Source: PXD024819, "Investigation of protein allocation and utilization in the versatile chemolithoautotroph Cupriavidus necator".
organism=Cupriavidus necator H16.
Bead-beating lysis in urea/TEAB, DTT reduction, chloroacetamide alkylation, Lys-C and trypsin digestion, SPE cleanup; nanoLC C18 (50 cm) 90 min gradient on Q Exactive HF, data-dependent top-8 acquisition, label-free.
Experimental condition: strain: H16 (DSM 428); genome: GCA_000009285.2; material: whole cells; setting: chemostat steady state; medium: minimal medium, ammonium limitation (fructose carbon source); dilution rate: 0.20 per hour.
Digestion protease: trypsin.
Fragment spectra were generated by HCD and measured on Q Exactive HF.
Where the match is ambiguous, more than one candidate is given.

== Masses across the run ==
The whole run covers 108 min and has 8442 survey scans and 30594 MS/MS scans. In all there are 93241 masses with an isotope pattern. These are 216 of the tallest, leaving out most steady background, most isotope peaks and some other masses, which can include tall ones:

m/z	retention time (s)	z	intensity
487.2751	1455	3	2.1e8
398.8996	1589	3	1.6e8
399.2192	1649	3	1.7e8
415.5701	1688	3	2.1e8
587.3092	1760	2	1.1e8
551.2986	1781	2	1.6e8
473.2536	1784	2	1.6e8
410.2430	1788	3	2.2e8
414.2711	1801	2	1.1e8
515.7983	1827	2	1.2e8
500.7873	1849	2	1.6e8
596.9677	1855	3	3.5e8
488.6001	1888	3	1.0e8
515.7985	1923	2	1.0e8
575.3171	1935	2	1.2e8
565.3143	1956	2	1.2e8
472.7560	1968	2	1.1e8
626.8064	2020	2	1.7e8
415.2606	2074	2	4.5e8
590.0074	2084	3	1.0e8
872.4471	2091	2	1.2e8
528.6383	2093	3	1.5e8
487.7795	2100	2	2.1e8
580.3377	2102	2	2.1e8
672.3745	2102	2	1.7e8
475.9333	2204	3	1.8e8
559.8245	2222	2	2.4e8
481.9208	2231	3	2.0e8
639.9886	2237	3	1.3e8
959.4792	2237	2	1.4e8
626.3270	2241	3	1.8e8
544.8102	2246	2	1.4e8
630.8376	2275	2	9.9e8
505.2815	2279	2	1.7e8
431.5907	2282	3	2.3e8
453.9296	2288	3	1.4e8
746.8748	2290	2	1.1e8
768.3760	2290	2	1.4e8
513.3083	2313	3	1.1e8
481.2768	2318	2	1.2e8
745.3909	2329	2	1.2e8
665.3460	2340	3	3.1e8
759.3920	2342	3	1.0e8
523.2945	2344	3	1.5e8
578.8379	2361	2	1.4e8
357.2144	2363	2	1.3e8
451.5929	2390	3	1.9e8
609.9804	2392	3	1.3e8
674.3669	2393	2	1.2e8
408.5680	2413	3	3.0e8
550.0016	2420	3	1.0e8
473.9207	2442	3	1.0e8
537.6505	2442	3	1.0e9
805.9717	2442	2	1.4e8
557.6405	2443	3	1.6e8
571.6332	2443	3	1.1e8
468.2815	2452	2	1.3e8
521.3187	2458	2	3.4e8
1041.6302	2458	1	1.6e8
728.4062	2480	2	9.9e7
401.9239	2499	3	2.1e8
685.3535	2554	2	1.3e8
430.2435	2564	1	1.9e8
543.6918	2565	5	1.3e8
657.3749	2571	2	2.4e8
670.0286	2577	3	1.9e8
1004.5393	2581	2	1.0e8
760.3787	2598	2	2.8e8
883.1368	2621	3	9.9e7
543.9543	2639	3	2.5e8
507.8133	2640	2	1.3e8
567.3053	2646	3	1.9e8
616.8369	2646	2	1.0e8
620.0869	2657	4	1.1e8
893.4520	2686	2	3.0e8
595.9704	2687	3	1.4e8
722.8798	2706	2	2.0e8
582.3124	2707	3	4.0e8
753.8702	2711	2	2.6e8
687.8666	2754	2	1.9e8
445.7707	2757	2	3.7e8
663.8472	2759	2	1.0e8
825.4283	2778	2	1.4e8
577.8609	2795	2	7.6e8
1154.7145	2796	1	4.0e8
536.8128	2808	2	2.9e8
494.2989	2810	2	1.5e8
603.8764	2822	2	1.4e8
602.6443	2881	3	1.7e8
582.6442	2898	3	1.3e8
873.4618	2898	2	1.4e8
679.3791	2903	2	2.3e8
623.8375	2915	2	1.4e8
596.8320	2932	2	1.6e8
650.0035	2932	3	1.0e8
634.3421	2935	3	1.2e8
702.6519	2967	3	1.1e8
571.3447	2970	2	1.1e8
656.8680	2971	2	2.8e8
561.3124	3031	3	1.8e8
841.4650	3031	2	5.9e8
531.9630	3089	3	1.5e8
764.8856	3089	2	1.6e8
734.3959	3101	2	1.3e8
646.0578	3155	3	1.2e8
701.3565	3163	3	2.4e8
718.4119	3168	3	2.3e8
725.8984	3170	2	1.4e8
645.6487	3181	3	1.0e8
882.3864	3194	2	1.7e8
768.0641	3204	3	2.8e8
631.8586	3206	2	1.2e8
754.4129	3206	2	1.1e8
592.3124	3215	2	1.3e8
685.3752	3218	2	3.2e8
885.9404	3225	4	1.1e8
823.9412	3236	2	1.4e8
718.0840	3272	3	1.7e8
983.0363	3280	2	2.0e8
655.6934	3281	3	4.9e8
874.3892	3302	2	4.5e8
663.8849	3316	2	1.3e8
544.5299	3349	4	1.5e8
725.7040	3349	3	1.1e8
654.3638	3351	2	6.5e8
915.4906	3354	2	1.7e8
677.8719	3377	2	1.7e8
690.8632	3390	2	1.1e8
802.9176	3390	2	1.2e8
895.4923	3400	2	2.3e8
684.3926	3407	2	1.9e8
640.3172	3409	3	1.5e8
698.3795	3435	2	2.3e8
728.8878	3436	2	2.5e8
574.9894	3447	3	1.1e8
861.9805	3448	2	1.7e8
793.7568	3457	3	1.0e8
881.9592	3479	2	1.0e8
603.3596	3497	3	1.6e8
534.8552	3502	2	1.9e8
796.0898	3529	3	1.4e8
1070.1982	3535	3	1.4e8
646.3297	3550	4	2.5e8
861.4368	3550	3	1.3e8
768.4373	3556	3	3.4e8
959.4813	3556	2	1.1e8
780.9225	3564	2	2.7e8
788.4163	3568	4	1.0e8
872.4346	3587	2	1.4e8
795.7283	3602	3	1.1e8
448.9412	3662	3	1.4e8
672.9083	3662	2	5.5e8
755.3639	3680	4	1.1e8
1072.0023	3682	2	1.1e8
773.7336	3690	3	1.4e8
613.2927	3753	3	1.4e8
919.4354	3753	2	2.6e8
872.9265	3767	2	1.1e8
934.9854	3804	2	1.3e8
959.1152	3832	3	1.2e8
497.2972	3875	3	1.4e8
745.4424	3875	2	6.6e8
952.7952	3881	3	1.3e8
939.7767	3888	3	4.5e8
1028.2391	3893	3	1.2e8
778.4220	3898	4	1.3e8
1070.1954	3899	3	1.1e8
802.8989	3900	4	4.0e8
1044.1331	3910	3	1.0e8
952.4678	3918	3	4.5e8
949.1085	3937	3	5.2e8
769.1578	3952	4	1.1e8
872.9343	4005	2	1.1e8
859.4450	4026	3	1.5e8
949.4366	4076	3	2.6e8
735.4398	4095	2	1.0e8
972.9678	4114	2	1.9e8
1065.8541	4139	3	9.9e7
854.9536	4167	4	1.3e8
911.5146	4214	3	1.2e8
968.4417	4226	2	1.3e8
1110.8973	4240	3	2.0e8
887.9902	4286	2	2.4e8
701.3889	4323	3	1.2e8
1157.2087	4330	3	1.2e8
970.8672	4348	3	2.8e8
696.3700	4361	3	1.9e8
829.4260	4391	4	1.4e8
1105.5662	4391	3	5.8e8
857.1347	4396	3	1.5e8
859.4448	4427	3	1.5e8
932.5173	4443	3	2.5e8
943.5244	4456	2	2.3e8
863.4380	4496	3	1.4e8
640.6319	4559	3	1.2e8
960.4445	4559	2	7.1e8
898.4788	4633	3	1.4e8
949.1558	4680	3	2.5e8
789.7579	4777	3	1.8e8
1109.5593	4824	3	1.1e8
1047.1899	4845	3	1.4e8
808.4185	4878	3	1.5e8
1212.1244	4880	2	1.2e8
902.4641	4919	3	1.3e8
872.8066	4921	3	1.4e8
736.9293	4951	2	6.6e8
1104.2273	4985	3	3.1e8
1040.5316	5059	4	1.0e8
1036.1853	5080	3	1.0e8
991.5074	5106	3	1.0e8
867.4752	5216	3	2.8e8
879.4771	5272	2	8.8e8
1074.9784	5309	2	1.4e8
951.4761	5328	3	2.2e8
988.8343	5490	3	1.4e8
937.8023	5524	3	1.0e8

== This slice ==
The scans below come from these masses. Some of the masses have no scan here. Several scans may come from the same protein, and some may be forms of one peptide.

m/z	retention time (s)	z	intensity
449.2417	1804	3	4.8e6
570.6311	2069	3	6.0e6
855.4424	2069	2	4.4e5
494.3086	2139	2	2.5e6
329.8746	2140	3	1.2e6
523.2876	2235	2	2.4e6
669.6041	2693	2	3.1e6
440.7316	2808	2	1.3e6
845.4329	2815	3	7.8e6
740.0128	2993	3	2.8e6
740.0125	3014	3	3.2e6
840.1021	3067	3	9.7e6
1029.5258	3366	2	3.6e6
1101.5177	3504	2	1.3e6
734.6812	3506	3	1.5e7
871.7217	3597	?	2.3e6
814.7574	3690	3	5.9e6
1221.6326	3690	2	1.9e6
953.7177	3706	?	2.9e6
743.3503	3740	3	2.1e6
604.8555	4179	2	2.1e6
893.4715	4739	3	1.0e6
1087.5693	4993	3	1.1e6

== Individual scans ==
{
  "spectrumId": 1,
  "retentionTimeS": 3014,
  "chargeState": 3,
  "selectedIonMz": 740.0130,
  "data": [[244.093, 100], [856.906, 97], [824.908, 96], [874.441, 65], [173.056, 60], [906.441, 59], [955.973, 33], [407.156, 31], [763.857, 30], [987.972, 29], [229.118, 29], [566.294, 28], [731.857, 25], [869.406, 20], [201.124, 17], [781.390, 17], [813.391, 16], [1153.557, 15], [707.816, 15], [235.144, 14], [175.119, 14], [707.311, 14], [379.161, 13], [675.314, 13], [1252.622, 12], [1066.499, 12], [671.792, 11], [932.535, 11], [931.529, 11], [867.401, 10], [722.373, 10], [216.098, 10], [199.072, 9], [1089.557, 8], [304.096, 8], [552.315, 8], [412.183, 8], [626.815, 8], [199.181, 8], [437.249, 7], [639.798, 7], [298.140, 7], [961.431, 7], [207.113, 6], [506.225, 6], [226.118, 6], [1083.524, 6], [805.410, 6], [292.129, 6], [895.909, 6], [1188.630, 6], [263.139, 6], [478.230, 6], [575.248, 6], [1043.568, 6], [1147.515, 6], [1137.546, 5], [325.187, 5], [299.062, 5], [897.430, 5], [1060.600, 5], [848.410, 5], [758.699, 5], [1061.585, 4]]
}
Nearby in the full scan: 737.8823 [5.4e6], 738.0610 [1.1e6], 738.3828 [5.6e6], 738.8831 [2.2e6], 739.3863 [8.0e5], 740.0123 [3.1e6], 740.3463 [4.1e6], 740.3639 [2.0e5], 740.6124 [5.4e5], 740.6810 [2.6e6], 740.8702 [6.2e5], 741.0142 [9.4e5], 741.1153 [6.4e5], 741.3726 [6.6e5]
Peptide call: DGAYVSVIAGM[+15.9949]RDWDEYVR, 99%
Peak labels: 244.093 -> b3 | 856.906 -> y14^2 | 824.908 -> y14-CH4SO^2 | 874.441 -> y15-CH4SO^2 | 173.056 -> b2 | 906.441 -> y15^2 | 955.973 -> y16-CH4SO^2 | 407.156 -> b4 | 763.857 -> y12^2 | 987.972 -> y16^2 | 566.294 -> y4 | 731.857 -> y12-CH4SO^2 | 781.390 -> y13-CH4SO^2 | 813.391 -> y13^2 | 707.816 -> y11^2 isotope | 235.144 -> internal YV-CO | 175.119 -> y1 | 707.311 -> y11^2 | 379.161 -> a4 | 675.314 -> y11-CH4SO^2 | 671.792 -> y10^2 | 867.401 -> y6 | 216.098 -> a3 | 437.249 -> y3 | 639.798 -> y10-CH4SO^2 | 506.225 -> b5 | 805.410 -> b8 | 292.129 -> internal GAY | 263.139 -> internal YV | 478.230 -> a5 | 575.248 -> b6-H2O | 897.430 -> y15-H2O^2

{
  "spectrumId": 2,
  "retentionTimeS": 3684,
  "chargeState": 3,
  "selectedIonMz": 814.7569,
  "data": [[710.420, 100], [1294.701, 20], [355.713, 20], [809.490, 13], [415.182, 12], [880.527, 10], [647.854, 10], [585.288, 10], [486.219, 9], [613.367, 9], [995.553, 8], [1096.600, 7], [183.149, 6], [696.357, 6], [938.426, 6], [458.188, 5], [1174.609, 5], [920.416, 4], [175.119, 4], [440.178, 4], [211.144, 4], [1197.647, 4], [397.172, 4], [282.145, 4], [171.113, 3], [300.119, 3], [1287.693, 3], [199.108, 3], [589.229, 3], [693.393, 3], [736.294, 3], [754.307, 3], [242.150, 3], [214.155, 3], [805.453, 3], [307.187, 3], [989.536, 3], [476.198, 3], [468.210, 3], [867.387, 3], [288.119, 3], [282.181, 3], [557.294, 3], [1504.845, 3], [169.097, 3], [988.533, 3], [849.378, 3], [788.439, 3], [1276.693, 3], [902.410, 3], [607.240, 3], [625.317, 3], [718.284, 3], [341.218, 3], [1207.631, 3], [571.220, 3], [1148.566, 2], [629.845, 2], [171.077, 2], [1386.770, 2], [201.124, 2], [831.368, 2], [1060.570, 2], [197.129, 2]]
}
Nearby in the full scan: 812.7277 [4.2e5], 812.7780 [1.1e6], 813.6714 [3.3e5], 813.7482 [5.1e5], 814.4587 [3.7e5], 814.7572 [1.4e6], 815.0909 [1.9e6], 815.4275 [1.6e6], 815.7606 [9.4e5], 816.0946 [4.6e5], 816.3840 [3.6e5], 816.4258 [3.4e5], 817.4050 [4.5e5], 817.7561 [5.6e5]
Peptide call: STESAMFLAPIPTTDAVPPVIER, 99%
Peak labels: 710.420 -> y6 | 1294.701 -> y12 | 355.713 -> y6^2 | 809.490 -> y7 | 415.182 -> internal PTTD | 880.527 -> y8 | 647.854 -> y12^2 | 585.288 -> internal PTTDAV | 486.219 -> internal PTTDA | 613.367 -> y5 | 995.553 -> y9 | 1096.600 -> y10 | 183.149 -> internal PI-CO | 938.426 -> b9 | 458.188 -> b5-H2O | 920.416 -> b9-H2O | 175.119 -> y1 | 211.144 -> internal PI | 1197.647 -> y11 | 171.113 -> internal AV | 300.119 -> b3-H2O | 199.108 -> internal PT | 589.229 -> b6-H2O | 693.393 -> y6-NH3 | 736.294 -> b7-H2O | 754.307 -> b7 | 307.187 -> y5^2 | 476.198 -> b5 | 867.387 -> b8 | 288.119 -> internal ESA | 282.181 -> internal LAP | 1504.845 -> y14 | 169.097 -> internal AP | 849.378 -> b8-H2O | 788.439 -> y15^2 | 1276.693 -> y12-H2O | 607.240 -> b6 | 625.317 -> internal PIPTTD | 1148.566 -> b11 | 171.077 -> b2-H2O | 197.129 -> internal VP

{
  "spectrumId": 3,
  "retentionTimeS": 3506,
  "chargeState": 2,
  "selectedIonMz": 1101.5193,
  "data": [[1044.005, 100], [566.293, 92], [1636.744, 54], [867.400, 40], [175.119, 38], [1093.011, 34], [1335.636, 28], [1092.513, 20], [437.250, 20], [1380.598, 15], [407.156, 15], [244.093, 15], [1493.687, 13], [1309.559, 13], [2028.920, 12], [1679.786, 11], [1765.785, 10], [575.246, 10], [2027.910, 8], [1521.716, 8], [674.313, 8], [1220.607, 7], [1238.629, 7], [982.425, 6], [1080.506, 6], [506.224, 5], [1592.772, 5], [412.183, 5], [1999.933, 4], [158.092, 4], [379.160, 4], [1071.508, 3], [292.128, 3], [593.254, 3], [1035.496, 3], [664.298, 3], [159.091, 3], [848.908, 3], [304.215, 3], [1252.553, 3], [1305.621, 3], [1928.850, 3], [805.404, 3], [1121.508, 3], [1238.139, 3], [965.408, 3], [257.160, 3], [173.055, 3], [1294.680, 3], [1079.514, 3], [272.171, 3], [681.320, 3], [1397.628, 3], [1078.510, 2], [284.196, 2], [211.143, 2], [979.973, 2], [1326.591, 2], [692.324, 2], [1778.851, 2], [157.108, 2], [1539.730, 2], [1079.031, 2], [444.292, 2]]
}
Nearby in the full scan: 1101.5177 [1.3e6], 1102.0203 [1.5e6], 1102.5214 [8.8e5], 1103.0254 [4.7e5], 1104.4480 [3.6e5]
Compared with scan 1, this peptide measures about 15.99 Da lighter. The peaks in common include scan 1's b3, b4, b5, b8, y1, y3, y4 and y6. Shifted by that mass, divided by the ion's charge: scan 1's y14^2 to 848.908, y16^2 to 979.973.
Peptide call: DGAYVSVIAGMRDWDEYVR, 99%
Peak labels: 1044.005 -> y18^2 | 566.293 -> y4 | 1636.744 -> b15 | 867.400 -> y6 | 175.119 -> y1 | 1093.011 -> parent-NH3^2 | 1335.636 -> b13 | 1092.513 -> parent-H2O^2 | 437.250 -> y3 | 1380.598 -> y11-NH3 | 407.156 -> b4 | 244.093 -> b3 | 1493.687 -> y12-NH3 | 1309.559 -> y10-NH3 | 2028.920 -> b18 isotope | 1679.786 -> y14-NH3 | 1765.785 -> b16 | 575.246 -> b6-H2O | 2027.910 -> b18 | 1521.716 -> b14 | 674.313 -> b7-H2O | 1220.607 -> b12 | 982.425 -> y7 | 506.224 -> b5 | 1999.933 -> a18 | 158.092 -> y1-NH3 | 379.160 -> a4 | 292.128 -> internal GAY | 593.254 -> b6 | 1035.496 -> y18-NH3^2 | 664.298 -> y5-NH3 | 159.091 -> W immonium | 848.908 -> y14^2 | 1928.850 -> b17 | 805.404 -> b8 | 1121.508 -> y8-NH3 | 965.408 -> y7-NH3 | 257.160 -> y2-NH3 | 173.055 -> b2 | 681.320 -> y5 | 1397.628 -> y11 | 284.196 -> internal VIA | 979.973 -> y16^2 | 1326.591 -> y10 | 692.324 -> b7 | 1778.851 -> y15-NH3 | 157.108 -> y1-H2O

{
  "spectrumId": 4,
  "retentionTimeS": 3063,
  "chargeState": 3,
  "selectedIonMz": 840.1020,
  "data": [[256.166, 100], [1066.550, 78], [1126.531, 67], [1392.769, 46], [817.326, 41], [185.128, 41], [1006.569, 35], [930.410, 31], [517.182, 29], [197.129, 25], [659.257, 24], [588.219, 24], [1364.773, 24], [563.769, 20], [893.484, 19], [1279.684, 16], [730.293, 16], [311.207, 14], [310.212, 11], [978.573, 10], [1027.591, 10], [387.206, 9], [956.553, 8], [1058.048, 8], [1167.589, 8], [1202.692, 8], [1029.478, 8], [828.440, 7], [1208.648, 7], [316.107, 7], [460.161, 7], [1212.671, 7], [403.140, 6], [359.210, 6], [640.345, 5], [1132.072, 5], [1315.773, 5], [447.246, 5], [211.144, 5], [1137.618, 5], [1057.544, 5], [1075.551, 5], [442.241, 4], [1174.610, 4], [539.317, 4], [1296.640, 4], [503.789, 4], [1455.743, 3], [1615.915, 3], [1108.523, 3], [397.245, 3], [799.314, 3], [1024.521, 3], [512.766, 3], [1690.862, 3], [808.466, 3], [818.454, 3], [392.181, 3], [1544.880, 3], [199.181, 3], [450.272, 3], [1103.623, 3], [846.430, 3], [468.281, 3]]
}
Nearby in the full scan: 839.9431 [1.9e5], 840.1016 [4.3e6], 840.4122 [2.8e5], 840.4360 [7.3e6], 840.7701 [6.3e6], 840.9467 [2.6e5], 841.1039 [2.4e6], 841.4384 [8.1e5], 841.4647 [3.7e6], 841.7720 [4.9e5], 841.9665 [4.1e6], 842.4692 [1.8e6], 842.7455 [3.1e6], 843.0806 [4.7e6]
Peptide call: ALAMPTSRPPSIGIPVISAAAGGSC[+57.0215]H, 99%
Peak labels: 256.166 -> b3 | 1066.550 -> y22^2 | 1126.531 -> y12 | 1392.769 -> b14 | 817.326 -> y9 | 185.128 -> b2 | 930.410 -> y10 | 517.182 -> y5 | 197.129 -> internal PV | 659.257 -> y7 | 588.219 -> y6 | 1364.773 -> a14 | 563.769 -> y12^2 | 1279.684 -> b13 | 730.293 -> y8 | 310.212 -> internal IPV | 387.206 -> b4 | 1058.048 -> y22-H2O^2 isotope | 1167.589 -> y24^2 | 1029.478 -> y11 | 828.440 -> b8 | 316.107 -> y2 | 460.161 -> y4 | 403.140 -> y3 | 359.210 -> a4 | 640.345 -> b13^2 | 1132.072 -> y23^2 | 211.144 -> internal IP | 1057.544 -> y22-H2O^2 | 442.241 -> internal PTSR | 539.317 -> internal PVISAA | 1296.640 -> y14 | 1108.523 -> y12-H2O | 397.245 -> internal PVIS | 799.314 -> y9-H2O | 1690.862 -> y18 | 468.281 -> internal PSIGI

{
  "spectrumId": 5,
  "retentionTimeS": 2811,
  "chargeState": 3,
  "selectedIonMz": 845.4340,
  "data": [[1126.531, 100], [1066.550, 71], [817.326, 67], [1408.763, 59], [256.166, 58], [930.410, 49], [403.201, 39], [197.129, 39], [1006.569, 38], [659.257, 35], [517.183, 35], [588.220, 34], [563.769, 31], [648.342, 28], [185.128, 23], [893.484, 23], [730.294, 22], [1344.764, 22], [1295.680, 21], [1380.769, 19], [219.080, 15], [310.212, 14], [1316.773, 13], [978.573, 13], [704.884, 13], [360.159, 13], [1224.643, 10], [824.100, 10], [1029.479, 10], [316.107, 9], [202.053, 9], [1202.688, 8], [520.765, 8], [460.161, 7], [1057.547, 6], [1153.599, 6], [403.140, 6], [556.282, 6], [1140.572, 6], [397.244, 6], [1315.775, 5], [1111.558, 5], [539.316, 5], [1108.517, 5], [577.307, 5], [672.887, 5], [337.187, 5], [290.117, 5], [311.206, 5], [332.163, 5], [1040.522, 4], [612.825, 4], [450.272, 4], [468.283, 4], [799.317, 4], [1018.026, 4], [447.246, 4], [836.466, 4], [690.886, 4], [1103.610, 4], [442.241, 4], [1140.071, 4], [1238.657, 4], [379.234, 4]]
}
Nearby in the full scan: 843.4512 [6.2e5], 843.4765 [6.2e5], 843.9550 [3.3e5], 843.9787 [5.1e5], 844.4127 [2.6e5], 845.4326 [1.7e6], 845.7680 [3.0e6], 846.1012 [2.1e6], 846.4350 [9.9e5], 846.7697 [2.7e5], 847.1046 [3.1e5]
Relative to scan 4, the neutral mass is about 16.00 Da heavier. The peaks in common include scan 4's y7, y8, y9, y10, y11, y12, y12^2 and y22^2. Moved by the same mass, divided by the ion's charge: that scan's b4 to 403.201, b13 to 1295.680, b13^2 to 648.342, b14 to 1408.763, y23^2 to 1140.071.
Peptide call: ALAM[+15.9949]PTSRPPSIGIPVISAAAGGSC[+57.0215]H, 99%
Peak labels: 1126.531 -> y12 | 1066.550 -> y22^2 | 817.326 -> y9 | 1408.763 -> b14 | 256.166 -> b3 | 930.410 -> y10 | 403.201 -> b4 | 197.129 -> internal PV | 659.257 -> y7 | 517.183 -> y5 | 588.220 -> y6 | 563.769 -> y12^2 | 648.342 -> b13^2 | 185.128 -> b2 | 730.294 -> y8 | 1344.764 -> b14-CH4SO | 1295.680 -> b13 | 1380.769 -> a14 | 219.080 -> internal AM[+15.9949] | 310.212 -> internal IPV | 704.884 -> b14^2 | 824.100 -> parent-CH4SO^3 | 1029.479 -> y11 | 316.107 -> y2 | 460.161 -> y4 | 1057.547 -> y22-H2O^2 | 403.140 -> y3 | 1140.572 -> y23^2 isotope | 397.244 -> internal PVIS | 539.316 -> internal PVISAA | 1108.517 -> y12-H2O | 332.163 -> internal LAM[+15.9949] | 468.283 -> internal PSIGI | 799.317 -> y9-H2O | 1018.026 -> y21^2 | 442.241 -> internal PTSR | 1140.071 -> y23^2 | 1238.657 -> b12

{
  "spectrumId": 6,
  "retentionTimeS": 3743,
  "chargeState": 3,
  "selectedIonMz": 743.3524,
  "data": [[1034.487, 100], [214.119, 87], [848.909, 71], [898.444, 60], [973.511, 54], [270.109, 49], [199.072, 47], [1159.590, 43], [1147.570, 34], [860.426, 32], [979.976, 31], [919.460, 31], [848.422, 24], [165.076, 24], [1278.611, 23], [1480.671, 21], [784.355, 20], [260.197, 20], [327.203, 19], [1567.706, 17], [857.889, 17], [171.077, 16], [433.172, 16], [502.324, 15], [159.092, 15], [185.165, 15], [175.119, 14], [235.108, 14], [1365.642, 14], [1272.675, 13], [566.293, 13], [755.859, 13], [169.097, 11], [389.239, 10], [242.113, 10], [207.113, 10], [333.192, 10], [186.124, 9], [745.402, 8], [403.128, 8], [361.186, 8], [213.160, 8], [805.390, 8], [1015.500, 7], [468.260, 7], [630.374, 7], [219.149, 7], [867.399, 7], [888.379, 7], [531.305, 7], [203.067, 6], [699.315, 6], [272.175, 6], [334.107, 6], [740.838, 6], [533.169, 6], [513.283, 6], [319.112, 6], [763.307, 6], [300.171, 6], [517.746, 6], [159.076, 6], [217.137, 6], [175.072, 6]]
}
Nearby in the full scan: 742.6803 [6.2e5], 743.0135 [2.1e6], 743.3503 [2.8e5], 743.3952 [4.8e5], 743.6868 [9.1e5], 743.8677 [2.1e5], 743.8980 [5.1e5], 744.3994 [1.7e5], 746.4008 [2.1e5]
Against scan 3, the neutral mass is about 26.01 Da heavier. The peaks in common include that scan's y1, y4, y6, y14^2 and y16^2. Shifted by that mass: that scan's b2 to 199.072, b3 to 270.109, b4 to 433.172.
Peptide call: [+26.0157]-DGAYVSVIAGMRDWDEYVR, 75%
Peak labels: 848.909 -> y14^2 | 898.444 -> y15^2 | 270.109 -> b3 | 199.072 -> b2 | 979.976 -> y16^2 | 171.077 -> a2 | 433.172 -> b4 | 159.092 -> W immonium | 175.119 -> y1 | 566.293 -> y4 | 755.859 -> y12^2 | 242.113 -> a3 | 805.390 -> y13^2 | 1015.500 -> y17^2 | 867.399 -> y6 | 699.315 -> y11^2

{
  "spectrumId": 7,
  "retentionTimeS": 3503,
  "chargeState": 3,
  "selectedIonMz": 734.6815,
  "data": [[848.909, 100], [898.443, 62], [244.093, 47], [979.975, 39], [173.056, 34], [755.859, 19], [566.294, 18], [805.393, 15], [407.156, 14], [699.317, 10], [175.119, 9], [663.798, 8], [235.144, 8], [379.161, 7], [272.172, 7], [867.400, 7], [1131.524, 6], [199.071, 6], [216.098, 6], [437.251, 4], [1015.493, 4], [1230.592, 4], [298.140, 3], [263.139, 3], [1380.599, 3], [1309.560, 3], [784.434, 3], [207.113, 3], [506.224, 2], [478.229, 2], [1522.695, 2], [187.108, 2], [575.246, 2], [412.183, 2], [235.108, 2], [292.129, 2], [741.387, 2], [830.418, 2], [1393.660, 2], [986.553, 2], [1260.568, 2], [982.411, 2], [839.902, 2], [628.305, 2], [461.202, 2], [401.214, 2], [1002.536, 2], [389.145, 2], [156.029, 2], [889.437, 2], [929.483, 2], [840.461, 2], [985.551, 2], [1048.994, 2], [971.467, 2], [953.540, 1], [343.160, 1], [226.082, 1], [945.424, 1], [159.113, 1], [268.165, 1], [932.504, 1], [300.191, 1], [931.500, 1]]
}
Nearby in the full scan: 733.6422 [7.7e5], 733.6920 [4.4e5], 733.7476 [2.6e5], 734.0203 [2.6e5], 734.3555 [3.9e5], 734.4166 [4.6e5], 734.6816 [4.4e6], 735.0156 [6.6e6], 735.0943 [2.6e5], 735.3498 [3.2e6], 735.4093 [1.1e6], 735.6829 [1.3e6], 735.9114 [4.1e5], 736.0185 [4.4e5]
The same neutral mass as scan 3, in a different charge state and at about the same time. The peaks in common include scan 3's b4, b5, y1, y3, y4, y6, y14^2 and y16^2.
Peptide call: DGAYVSVIAGMRDWDEYVR, 99%
Peak labels: 848.909 -> y14^2 | 898.443 -> y15^2 | 244.093 -> b3 | 979.975 -> y16^2 | 173.056 -> b2 | 755.859 -> y12^2 | 566.294 -> y4 | 805.393 -> y13^2 | 407.156 -> b4 | 699.317 -> y11^2 | 175.119 -> y1 | 663.798 -> y10^2 | 235.144 -> internal YV-CO | 379.161 -> a4 | 867.400 -> y6 | 216.098 -> a3 | 437.251 -> y3 | 1015.493 -> y17^2 | 263.139 -> internal YV | 1380.599 -> y11-NH3 | 1309.560 -> y10-NH3 | 207.113 -> internal AY-CO | 506.224 -> b5 | 478.229 -> a5 | 187.108 -> internal VS | 575.246 -> b6-H2O | 235.108 -> internal AY | 292.129 -> internal GAY | 839.902 -> y14-H2O^2 | 389.145 -> b4-H2O | 889.437 -> y15-H2O^2 | 971.467 -> y16-NH3^2 | 226.082 -> b3-H2O | 159.113 -> internal VS-CO | 300.191 -> internal SVI
Probably co-isolated: GAAFGLLVLGSPDPR (2+), giving 272.172 -> y2 | 628.305 -> y6 | 741.387 -> y7 | 840.461 -> y8 | 953.540 -> y9

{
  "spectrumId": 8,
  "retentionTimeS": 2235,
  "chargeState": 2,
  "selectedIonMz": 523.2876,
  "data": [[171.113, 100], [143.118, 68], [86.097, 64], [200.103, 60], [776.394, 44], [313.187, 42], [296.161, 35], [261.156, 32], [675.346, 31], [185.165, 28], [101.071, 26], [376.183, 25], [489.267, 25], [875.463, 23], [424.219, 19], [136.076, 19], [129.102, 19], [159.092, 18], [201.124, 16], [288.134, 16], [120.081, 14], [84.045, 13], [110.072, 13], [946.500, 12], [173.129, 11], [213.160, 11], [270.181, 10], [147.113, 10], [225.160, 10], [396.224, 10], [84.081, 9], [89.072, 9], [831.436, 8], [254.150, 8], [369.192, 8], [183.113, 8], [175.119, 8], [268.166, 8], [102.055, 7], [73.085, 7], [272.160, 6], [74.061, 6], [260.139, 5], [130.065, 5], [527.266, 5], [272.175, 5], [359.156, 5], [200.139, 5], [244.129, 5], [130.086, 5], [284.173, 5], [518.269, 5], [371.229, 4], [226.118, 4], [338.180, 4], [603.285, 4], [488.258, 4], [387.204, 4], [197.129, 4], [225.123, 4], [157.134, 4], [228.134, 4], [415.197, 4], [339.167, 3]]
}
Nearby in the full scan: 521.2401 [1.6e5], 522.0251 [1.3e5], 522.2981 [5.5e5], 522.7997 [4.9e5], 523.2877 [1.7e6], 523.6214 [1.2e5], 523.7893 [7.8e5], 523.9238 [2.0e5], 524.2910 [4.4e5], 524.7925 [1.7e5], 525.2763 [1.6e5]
Peptide call: VAVTWIDNK, 99%
Peak labels: 171.113 -> b2 | 143.118 -> a2 | 86.097 -> L/I immonium | 776.394 -> y6 | 261.156 -> y2 | 675.346 -> y5 | 376.183 -> y3 | 489.267 -> y4 | 875.463 -> y7 | 129.102 -> y1-H2O | 159.092 -> W immonium | 201.124 -> internal VT | 288.134 -> internal TW | 946.500 -> y8 | 173.129 -> internal VT-CO | 270.181 -> b3 | 147.113 -> y1 | 84.081 -> K-NH3 immonium | 254.150 -> internal AVT-H2O | 369.192 -> internal VTW-H2O | 183.113 -> internal VT-H2O | 272.160 -> internal AVT | 74.061 -> T immonium | 260.139 -> internal TW-CO | 359.156 -> y3-NH3 | 244.129 -> y2-NH3 | 130.086 -> y1-NH3 | 371.229 -> b4 | 338.180 -> y5^2 | 387.204 -> internal VTW | 415.197 -> internal WID

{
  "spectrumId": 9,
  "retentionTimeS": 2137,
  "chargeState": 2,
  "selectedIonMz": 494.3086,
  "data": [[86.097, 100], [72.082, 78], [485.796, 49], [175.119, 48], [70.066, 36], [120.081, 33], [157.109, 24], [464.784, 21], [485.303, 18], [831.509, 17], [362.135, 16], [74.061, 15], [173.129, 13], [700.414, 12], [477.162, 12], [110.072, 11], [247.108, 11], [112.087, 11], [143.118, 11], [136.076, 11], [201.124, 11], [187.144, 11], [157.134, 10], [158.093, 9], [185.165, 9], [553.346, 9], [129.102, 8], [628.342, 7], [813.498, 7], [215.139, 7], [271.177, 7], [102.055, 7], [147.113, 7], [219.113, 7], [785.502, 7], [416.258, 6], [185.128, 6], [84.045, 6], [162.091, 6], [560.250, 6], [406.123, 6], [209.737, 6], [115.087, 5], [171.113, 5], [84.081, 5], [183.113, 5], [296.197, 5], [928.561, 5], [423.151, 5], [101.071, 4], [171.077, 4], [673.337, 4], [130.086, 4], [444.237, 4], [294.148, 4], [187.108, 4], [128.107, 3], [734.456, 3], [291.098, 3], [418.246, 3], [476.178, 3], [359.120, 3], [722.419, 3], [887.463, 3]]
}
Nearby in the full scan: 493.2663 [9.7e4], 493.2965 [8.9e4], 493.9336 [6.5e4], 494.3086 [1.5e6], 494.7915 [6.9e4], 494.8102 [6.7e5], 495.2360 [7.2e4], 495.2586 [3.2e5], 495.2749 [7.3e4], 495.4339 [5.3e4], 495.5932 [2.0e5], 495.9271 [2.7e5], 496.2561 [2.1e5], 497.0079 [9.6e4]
Peptide call: RPSLVFLR, 99%
Peak labels: 86.097 -> L/I immonium | 72.082 -> V immonium | 485.796 -> parent-NH3^2 | 175.119 -> y1 | 70.066 -> P immonium | 120.081 -> F immonium | 157.109 -> y1-H2O | 485.303 -> parent-H2O^2 | 831.509 -> y7 | 173.129 -> internal SL-CO | 700.414 -> b6 | 112.087 -> R-NH3 immonium | 201.124 -> internal SL | 158.093 -> y1-NH3 | 553.346 -> b5 | 813.498 -> b7 | 271.177 -> y2-NH3 | 785.502 -> a7 | 416.258 -> y7^2 | 183.113 -> internal SL-H2O | 734.456 -> y6 | 418.246 -> y3-NH3

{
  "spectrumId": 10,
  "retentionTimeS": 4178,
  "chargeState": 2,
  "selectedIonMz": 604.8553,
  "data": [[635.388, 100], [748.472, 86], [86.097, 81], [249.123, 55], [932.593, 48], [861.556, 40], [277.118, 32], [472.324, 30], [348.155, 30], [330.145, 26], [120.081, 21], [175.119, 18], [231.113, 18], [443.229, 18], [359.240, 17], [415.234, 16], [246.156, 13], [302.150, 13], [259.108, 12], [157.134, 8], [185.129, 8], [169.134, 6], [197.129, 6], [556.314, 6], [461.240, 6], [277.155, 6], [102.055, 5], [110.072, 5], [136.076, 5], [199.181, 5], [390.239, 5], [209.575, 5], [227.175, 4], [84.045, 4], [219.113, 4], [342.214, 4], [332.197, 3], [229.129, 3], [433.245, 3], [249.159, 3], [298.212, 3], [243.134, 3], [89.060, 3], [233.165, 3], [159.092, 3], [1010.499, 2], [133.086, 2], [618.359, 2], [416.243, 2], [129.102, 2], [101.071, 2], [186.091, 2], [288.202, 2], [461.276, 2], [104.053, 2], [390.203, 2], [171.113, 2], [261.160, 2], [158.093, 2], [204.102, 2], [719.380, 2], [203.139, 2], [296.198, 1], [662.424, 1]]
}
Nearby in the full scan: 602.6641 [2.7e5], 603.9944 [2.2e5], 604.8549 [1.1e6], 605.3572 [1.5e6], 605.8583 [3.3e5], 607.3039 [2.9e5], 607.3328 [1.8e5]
Peptide call: EFALLYLLAR, 99%
Peak labels: 635.388 -> y5 | 748.472 -> y6 | 86.097 -> L/I immonium | 249.123 -> a2 | 932.593 -> y8 | 861.556 -> y7 | 277.118 -> b2 | 472.324 -> y4 | 348.155 -> b3 | 330.145 -> b3-H2O | 120.081 -> F immonium | 175.119 -> y1 | 443.229 -> b4-H2O | 359.240 -> y3 | 246.156 -> y2 | 259.108 -> b2-H2O | 157.134 -> internal AL-CO | 185.129 -> internal AL | 556.314 -> b5-H2O | 461.240 -> b4 | 277.155 -> internal LY | 102.055 -> a1 | 136.076 -> Y immonium | 199.181 -> internal LL-CO | 390.239 -> internal LLY | 227.175 -> internal LL | 84.045 -> E-H2O immonium | 219.113 -> internal FA | 342.214 -> y3-NH3 | 332.197 -> internal FAL | 229.129 -> y2-NH3 | 433.245 -> a4 | 249.159 -> internal LY-CO | 298.212 -> internal ALL | 618.359 -> y5-NH3 | 461.276 -> internal ALLY | 158.093 -> y1-NH3 | 719.380 -> b6-H2O

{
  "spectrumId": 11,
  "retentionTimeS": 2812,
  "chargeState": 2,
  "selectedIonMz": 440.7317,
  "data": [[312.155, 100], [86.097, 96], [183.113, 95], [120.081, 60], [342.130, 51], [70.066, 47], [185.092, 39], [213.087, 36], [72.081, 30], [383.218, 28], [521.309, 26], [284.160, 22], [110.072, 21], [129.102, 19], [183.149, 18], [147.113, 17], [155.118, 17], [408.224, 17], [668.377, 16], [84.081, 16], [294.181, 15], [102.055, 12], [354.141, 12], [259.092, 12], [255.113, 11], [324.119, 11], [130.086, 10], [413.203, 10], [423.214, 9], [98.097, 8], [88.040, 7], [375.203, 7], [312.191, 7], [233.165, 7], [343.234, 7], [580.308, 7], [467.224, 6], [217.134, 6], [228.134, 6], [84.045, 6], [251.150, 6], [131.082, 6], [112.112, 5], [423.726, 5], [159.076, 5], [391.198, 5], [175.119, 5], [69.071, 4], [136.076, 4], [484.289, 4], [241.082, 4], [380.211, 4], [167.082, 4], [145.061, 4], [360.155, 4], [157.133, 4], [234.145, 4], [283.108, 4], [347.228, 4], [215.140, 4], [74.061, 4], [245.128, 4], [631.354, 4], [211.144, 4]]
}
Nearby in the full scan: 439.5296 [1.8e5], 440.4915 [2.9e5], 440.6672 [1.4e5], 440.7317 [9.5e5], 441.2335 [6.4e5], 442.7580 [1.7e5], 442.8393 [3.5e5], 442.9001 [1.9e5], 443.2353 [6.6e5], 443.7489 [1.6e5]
Peptide call: DPFLNFK, 99%
Peak labels: 86.097 -> L/I immonium | 120.081 -> F immonium | 70.066 -> P immonium | 185.092 -> a2 | 213.087 -> b2 | 383.218 -> y6^2 | 521.309 -> y4 | 129.102 -> y1-H2O | 147.113 -> y1 | 408.224 -> y3 | 668.377 -> y5 | 84.081 -> K-NH3 immonium | 294.181 -> y2 | 130.086 -> y1-NH3 | 88.040 -> a1 | 375.203 -> internal FLN | 217.134 -> internal PF-CO | 228.134 -> internal LN | 391.198 -> y3-NH3 | 360.155 -> b3 | 245.128 -> internal PF

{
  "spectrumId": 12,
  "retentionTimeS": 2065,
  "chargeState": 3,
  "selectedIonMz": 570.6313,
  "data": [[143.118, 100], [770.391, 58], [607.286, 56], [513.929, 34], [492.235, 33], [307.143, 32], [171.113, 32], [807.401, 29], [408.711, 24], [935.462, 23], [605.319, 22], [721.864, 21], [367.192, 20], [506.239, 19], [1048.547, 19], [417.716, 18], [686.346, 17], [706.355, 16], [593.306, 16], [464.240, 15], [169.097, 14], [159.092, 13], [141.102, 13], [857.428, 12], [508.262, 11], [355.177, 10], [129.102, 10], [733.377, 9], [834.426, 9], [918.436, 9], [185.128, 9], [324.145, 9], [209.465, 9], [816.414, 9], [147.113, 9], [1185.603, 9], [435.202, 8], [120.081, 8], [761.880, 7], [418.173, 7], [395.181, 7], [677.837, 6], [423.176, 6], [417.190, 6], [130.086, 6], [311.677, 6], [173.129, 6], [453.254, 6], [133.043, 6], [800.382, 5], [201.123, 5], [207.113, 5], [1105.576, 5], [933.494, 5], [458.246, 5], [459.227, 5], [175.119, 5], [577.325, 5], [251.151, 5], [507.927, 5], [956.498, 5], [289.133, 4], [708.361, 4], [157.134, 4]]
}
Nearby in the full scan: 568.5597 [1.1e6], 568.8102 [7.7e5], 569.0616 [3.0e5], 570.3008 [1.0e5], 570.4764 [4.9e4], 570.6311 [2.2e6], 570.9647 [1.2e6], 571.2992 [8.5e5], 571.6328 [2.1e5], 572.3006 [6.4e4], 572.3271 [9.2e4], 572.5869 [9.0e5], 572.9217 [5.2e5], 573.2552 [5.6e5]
Peptide call: AVPAWHIQTVTAQC[+57.0215]K, 99%
Peak labels: 143.118 -> a2 | 770.391 -> y13^2 | 607.286 -> y5 | 513.929 -> y13^3 | 492.235 -> internal PAWH | 307.143 -> y2 | 171.113 -> b2 | 807.401 -> y7 | 935.462 -> y8 | 605.319 -> internal PAWHI | 721.864 -> y12^2 | 506.239 -> y4 | 1048.547 -> y9 | 686.346 -> y11^2 | 706.355 -> y6 | 593.306 -> y10^2 | 169.097 -> internal PA | 159.092 -> W immonium | 141.102 -> internal PA-CO | 355.177 -> internal PAW | 129.102 -> y1-H2O | 733.377 -> internal PAWHIQ | 918.436 -> y8-NH3 | 324.145 -> internal WH | 147.113 -> y1 | 1185.603 -> y10 | 435.202 -> y3 | 761.880 -> y13-NH3^2 | 418.173 -> y3-NH3 | 395.181 -> internal AWH | 677.837 -> y11-NH3^2 | 417.190 -> y3-H2O | 130.086 -> y1-NH3 | 173.129 -> internal TV-CO | 133.043 -> C(cam) immonium | 201.123 -> internal TV | 459.227 -> y8-H2O^2 | 251.151 -> internal HI | 289.133 -> y2-H2O

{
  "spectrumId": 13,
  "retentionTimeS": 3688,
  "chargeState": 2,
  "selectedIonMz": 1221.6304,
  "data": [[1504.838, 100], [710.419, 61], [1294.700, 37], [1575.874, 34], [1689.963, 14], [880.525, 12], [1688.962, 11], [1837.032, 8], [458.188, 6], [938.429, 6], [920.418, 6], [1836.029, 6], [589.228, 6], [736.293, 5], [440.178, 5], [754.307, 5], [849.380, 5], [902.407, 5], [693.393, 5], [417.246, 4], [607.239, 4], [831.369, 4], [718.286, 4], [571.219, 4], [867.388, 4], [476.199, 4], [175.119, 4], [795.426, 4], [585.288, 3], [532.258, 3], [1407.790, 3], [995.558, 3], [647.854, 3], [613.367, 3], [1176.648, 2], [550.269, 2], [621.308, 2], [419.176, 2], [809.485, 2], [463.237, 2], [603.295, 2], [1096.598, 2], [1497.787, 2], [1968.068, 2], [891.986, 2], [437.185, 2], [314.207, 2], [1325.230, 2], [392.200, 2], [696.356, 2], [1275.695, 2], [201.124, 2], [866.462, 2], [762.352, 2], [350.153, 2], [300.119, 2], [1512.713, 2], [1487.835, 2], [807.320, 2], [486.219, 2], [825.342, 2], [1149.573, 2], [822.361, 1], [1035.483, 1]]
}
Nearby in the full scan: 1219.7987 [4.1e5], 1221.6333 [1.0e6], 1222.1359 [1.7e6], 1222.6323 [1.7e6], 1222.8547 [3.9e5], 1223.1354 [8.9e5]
The same neutral mass as scan 2, in a different charge state and at about the same time. The peaks in common include scan 2's y6, y7, y8, y9, y10, y12, y12^2 and y14.
Peptide call: STESAMFLAPIPTTDAVPPVIER, 99%
Peak labels: 1504.838 -> y14 | 710.419 -> y6 | 1294.700 -> y12 | 1575.874 -> y15 | 1689.963 -> y16 isotope | 880.525 -> y8 | 1688.962 -> y16 | 1837.032 -> y17 isotope | 458.188 -> b5-H2O | 938.429 -> b9 | 920.418 -> b9-H2O | 1836.029 -> y17 | 589.228 -> b6-H2O | 736.293 -> b7-H2O | 754.307 -> b7 | 849.380 -> b8-H2O | 693.393 -> y6-NH3 | 417.246 -> y3 | 607.239 -> b6 | 867.388 -> b8 | 476.199 -> b5 | 175.119 -> y1 | 585.288 -> internal PTTDAV | 1407.790 -> y13 | 995.558 -> y9 | 647.854 -> y12^2 | 613.367 -> y5 | 809.485 -> y7 | 463.237 -> internal AMFL | 1096.598 -> y10 | 437.185 -> internal SAMF | 392.200 -> internal MFL | 350.153 -> internal AMF | 300.119 -> b3-H2O | 486.219 -> internal PTTDA | 1035.483 -> b10

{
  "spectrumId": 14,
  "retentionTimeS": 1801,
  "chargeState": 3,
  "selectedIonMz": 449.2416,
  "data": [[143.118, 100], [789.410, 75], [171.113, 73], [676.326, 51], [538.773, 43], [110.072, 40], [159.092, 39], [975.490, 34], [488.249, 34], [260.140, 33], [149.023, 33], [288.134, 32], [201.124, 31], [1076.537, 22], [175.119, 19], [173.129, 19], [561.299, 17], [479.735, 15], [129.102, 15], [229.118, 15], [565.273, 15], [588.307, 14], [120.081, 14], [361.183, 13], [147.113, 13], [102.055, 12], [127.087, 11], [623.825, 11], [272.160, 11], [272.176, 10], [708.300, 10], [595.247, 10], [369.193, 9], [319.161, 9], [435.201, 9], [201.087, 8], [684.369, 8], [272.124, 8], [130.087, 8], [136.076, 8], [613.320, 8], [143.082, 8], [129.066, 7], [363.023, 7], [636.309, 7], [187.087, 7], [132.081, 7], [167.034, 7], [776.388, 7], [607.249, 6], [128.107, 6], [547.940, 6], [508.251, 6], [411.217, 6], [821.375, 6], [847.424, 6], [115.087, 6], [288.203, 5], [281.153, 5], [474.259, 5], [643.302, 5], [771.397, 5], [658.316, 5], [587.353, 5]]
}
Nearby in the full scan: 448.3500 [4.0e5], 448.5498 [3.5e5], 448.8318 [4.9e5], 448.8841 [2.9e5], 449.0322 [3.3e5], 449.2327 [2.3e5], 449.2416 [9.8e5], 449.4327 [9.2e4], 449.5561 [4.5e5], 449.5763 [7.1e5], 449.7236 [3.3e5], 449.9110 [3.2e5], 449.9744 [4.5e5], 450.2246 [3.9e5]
Compared with scan 8, the neutral mass is about 300.14 Da heavier. The peaks in common include that scan's b2 and y1. Shifted by that mass, divided by the ion's charge: that scan's y2 to 561.299 (y5 here), y3 to 676.326 (y6 here), y4 to 789.410 (y7 here), y5 to 975.490 (y8 here), y5^2 to 488.249 (y8^2 here).
Peptide call: VAVTWIDNKGDK, 99%
Peak labels: 143.118 -> a2 | 789.410 -> y7 | 171.113 -> b2 | 676.326 -> y6 | 538.773 -> y9^2 | 159.092 -> W immonium | 975.490 -> y8 | 488.249 -> y8^2 | 260.140 -> internal TW-CO | 288.134 -> internal TW | 201.124 -> internal VT | 1076.537 -> y9 | 173.129 -> internal VT-CO | 561.299 -> y5 | 479.735 -> y8-NH3^2 | 129.102 -> y1-H2O | 229.118 -> internal ID | 588.307 -> y10^2 | 147.113 -> y1 | 623.825 -> y11^2 | 272.160 -> internal AVT | 319.161 -> y3 | 130.087 -> y1-NH3 | 281.153 -> y5^2 | 771.397 -> y7-H2O | 658.316 -> y6-H2O

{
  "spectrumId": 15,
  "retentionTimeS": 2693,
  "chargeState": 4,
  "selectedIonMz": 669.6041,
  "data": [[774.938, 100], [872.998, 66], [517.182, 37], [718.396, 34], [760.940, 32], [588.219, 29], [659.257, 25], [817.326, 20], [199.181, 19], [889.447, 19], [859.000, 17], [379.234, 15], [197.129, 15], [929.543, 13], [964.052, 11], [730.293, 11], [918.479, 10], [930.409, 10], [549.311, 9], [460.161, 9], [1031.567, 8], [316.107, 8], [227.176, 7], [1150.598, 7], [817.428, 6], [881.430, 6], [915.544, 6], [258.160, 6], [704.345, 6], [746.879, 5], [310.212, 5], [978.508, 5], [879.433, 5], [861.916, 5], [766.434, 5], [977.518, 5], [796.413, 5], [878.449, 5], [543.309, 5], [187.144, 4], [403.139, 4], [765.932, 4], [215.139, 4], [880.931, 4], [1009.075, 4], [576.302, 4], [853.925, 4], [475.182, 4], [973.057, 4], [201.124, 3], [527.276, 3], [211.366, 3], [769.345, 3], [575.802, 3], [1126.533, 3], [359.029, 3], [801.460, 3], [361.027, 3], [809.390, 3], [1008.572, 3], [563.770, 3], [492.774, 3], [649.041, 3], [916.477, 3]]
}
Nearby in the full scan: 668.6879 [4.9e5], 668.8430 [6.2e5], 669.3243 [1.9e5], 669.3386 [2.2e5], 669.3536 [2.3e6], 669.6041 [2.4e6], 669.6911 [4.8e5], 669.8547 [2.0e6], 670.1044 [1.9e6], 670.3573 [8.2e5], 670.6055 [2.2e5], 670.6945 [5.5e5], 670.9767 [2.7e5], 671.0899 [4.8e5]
Peptide call: RALAMPTSRPPSIGIPVISAAAGGSC[+57.0215]H with an M+1 precursor, 99%
Peak labels: 774.938 -> b15^2 | 872.998 -> b17^2 | 517.182 -> y5 | 718.396 -> b14^2 | 588.219 -> y6 | 659.257 -> y7 | 817.326 -> y9 | 197.129 -> internal PV | 929.543 -> b18^2 | 964.052 -> b19-H2O^2 | 730.293 -> y8 | 930.409 -> y10 | 549.311 -> b16^3 | 460.161 -> y4 | 316.107 -> y2 | 310.212 -> internal IPV | 766.434 -> b15-H2O^2 isotope | 543.309 -> b5 | 403.139 -> y3 | 765.932 -> b15-H2O^2 | 1009.075 -> b20^2 isotope | 973.057 -> b19^2 | 201.124 -> internal SI | 1126.533 -> y12 | 1008.572 -> b20^2 | 563.770 -> y12^2 | 492.774 -> b9^2 | 649.041 -> b19^3

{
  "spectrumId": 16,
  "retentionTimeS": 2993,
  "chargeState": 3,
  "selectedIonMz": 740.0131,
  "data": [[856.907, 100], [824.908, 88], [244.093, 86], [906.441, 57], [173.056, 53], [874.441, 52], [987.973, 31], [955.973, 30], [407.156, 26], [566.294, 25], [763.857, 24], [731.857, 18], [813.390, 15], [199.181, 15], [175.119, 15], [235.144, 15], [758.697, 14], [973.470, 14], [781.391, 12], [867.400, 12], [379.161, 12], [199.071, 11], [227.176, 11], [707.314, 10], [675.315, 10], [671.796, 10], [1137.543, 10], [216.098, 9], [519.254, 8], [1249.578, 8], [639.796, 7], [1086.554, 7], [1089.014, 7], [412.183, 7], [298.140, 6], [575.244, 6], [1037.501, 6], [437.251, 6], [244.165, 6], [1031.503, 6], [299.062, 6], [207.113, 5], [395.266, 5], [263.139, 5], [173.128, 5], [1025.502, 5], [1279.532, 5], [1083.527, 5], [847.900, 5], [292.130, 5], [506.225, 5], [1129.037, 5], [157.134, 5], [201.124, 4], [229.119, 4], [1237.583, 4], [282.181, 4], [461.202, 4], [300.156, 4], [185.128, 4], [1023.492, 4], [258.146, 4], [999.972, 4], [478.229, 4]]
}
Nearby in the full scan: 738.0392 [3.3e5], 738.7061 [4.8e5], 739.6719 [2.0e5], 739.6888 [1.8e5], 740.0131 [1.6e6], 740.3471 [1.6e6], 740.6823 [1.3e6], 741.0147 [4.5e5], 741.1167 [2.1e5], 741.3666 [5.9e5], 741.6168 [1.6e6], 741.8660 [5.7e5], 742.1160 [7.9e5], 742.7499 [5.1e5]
Same precursor as scan 1 and at about the same time. Shared peaks include that scan's y6, y10^2, y11^2, y12^2, y13^2, y14^2, y15^2 and y16^2.
Peptide call: DGAYVSVIAGM[+15.9949]RDWDEYVR, 99%
Peak labels: 856.907 -> y14^2 | 824.908 -> y14-CH4SO^2 | 244.093 -> b3 | 906.441 -> y15^2 | 173.056 -> b2 | 874.441 -> y15-CH4SO^2 | 987.973 -> y16^2 | 955.973 -> y16-CH4SO^2 | 407.156 -> b4 | 566.294 -> y4 | 763.857 -> y12^2 | 731.857 -> y12-CH4SO^2 | 813.390 -> y13^2 | 175.119 -> y1 | 235.144 -> internal YV-CO | 781.391 -> y13-CH4SO^2 | 867.400 -> y6 | 379.161 -> a4 | 707.314 -> y11^2 | 675.315 -> y11-CH4SO^2 | 671.796 -> y10^2 | 216.098 -> a3 | 639.796 -> y10-CH4SO^2 | 575.244 -> b6-H2O | 437.251 -> y3 | 263.139 -> internal YV | 847.900 -> y14-H2O^2 | 292.130 -> internal GAY | 506.225 -> b5 | 157.134 -> internal IA-CO | 185.128 -> internal IA | 1023.492 -> y17^2 | 478.229 -> a5

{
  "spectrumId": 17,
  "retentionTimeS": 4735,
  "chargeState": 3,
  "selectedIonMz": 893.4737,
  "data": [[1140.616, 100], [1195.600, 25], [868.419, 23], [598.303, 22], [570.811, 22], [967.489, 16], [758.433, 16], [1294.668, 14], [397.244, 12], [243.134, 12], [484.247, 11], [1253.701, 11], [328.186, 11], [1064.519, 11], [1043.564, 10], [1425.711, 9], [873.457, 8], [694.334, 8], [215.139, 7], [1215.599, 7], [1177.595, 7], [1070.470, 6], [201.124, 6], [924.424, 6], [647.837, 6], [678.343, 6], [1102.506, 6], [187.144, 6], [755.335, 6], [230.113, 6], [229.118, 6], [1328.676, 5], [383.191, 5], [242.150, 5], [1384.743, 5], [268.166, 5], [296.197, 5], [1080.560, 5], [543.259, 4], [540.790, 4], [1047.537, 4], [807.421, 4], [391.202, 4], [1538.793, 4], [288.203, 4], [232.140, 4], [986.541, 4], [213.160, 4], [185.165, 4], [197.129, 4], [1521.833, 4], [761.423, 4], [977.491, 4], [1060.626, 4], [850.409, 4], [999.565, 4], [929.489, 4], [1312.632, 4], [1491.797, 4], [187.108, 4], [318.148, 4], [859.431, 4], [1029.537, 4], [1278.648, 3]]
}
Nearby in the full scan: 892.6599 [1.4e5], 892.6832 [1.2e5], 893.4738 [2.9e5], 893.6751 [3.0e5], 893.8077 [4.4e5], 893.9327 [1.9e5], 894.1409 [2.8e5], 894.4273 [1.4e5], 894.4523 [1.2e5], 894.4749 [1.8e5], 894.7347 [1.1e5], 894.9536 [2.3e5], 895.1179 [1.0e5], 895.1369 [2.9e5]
Peptide call: EHPYDLIVLDVMLPGLDGWQVLR, 98%
Peak labels: 1140.616 -> y10 | 1195.600 -> b10 | 868.419 -> b7 | 598.303 -> b10^2 | 570.811 -> y10^2 | 967.489 -> b8 | 758.433 -> y6 | 1294.668 -> b11 | 484.247 -> b8^2 | 1253.701 -> y11 | 328.186 -> internal VLD | 1043.564 -> y9 | 1425.711 -> b12 | 873.457 -> y7 | 1177.595 -> b10-H2O | 201.124 -> internal DL-CO | 647.837 -> b11^2 | 755.335 -> b6 | 229.118 -> internal DL | 383.191 -> internal PGLD | 1384.743 -> y12 | 268.166 -> internal LPG | 540.790 -> b9^2 | 1538.793 -> b13 | 288.203 -> y2 | 986.541 -> y8 | 213.160 -> internal IV | 185.165 -> internal IV-CO | 850.409 -> b7-H2O

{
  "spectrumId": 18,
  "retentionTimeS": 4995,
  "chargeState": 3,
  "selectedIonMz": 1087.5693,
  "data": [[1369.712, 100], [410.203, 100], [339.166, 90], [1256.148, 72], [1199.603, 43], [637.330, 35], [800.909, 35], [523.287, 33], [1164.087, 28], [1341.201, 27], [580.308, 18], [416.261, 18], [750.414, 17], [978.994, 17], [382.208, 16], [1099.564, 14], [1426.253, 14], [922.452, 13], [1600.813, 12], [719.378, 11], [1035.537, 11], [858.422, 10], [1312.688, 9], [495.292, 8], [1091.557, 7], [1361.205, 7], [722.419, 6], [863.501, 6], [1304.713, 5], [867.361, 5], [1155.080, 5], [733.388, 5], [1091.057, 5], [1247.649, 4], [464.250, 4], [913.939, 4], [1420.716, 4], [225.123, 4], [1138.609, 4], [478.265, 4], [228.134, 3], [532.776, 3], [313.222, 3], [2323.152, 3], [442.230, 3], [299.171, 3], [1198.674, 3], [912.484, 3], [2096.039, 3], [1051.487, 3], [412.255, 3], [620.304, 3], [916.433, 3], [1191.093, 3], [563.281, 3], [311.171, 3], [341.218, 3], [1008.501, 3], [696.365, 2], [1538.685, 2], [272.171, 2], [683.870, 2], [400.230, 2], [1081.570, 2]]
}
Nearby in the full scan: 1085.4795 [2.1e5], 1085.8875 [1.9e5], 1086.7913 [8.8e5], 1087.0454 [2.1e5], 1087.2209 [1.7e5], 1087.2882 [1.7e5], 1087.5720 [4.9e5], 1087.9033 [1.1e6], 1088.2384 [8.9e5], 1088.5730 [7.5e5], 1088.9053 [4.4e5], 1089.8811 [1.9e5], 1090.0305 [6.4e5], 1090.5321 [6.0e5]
Peptide call: [-17.0265]-QLNALGGILAEQLLQDYPLYTFREDQLR, 99%
Peak labels: 1369.712 -> y23^2 | 410.203 -> b4 | 339.166 -> b3 | 1256.148 -> y20^2 | 1199.603 -> y19^2 | 637.330 -> b7 | 800.909 -> y12^2 | 523.287 -> b5 | 1164.087 -> y18^2 | 1341.201 -> y22^2 | 580.308 -> b6 | 416.261 -> y3 | 750.414 -> b8 | 978.994 -> y15^2 | 382.208 -> a4 | 1099.564 -> y17^2 | 1426.253 -> y24^2 | 922.452 -> y14^2 | 1600.813 -> y12 | 719.378 -> y11^2 | 1035.537 -> y16^2 | 858.422 -> y13^2 | 1312.688 -> y21^2 | 495.292 -> a5 | 1091.557 -> y17-NH3^2 isotope | 1361.205 -> y23-NH3^2 | 722.419 -> a8 | 863.501 -> b9 | 1304.713 -> b13 | 1155.080 -> y18-H2O^2 | 733.388 -> b8-NH3 | 1091.057 -> y17-NH3^2 | 913.939 -> y14-NH3^2 | 1420.716 -> y11-NH3 | 225.123 -> b2 | 228.134 -> internal LN | 532.776 -> y8^2 | 442.230 -> internal LAEQ | 299.171 -> internal LNA | 412.255 -> internal LNAL | 620.304 -> b7-NH3 | 1191.093 -> y19-NH3^2 | 563.281 -> b6-NH3 | 311.171 -> a3 | 341.218 -> internal LGGI | 1081.570 -> parent-H2O^3

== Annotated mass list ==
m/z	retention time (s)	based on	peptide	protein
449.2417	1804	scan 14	VAVTWIDNKGDK	soxZ
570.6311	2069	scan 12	AVPAWHIQTVTAQC[+57.0215]K	soxZ
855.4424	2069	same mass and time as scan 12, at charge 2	AVPAWHIQTVTAQC[+57.0215]K	soxZ
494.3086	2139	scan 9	RPSLVFLR	hoxO
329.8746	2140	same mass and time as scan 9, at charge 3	RPSLVFLR	hoxO
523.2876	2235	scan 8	VAVTWIDNK	soxZ
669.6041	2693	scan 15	RALAMPTSRPPSIGIPVISAAAGGSC[+57.0215]H with an M+1 precursor	hoxO
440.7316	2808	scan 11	DPFLNFK	soxZ
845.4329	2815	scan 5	ALAM[+15.9949]PTSRPPSIGIPVISAAAGGSC[+57.0215]H	hoxO
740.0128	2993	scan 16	DGAYVSVIAGM[+15.9949]RDWDEYVR	hoxO
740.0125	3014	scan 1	DGAYVSVIAGM[+15.9949]RDWDEYVR	hoxO
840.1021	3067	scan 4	ALAMPTSRPPSIGIPVISAAAGGSC[+57.0215]H	hoxO
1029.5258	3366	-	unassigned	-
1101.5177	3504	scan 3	DGAYVSVIAGMRDWDEYVR	hoxO
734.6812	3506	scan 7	DGAYVSVIAGMRDWDEYVR	hoxO
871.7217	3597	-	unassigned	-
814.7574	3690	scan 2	STESAMFLAPIPTTDAVPPVIER	hoxO
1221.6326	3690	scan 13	STESAMFLAPIPTTDAVPPVIER	hoxO
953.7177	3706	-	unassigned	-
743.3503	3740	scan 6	[+26.0157]-DGAYVSVIAGMRDWDEYVR (uncertain)	hoxO, if the peptide is right
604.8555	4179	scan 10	EFALLYLLAR	Response regulator (Q0K0P2)
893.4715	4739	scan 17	EHPYDLIVLDVMLPGLDGWQVLR	Response regulator (Q0K0P2)
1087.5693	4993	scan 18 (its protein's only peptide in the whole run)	[-17.0265]-QLNALGGILAEQLLQDYPLYTFREDQLR	DUF1439 domain-containing protein (Q0K7S3) (rests on one peptide)

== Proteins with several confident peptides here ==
- Scans 1, 2, 3, 4, 5, 7, 9, 13, 15 and 16: 5 peptides of Hydrogenase expression/formation protein HoxO (hoxO, P31910). These scans cover residues 2-24, 105-131 and 135-161 of its 161 residues. Scan 6 may belong here too.
- Scans 8, 11, 12 and 14: 4 peptides of Sulfur oxidation protein (SoxZ) (soxZ, Q0K5U5). These scans cover residues 38-52, 68-74 and 84-95 of its 103 residues.
- Scans 10 and 17: 2 peptides of Response regulator (H16_B1647, Q0K0P2). These scans cover residues 42-64 and 153-162 of its 229 residues.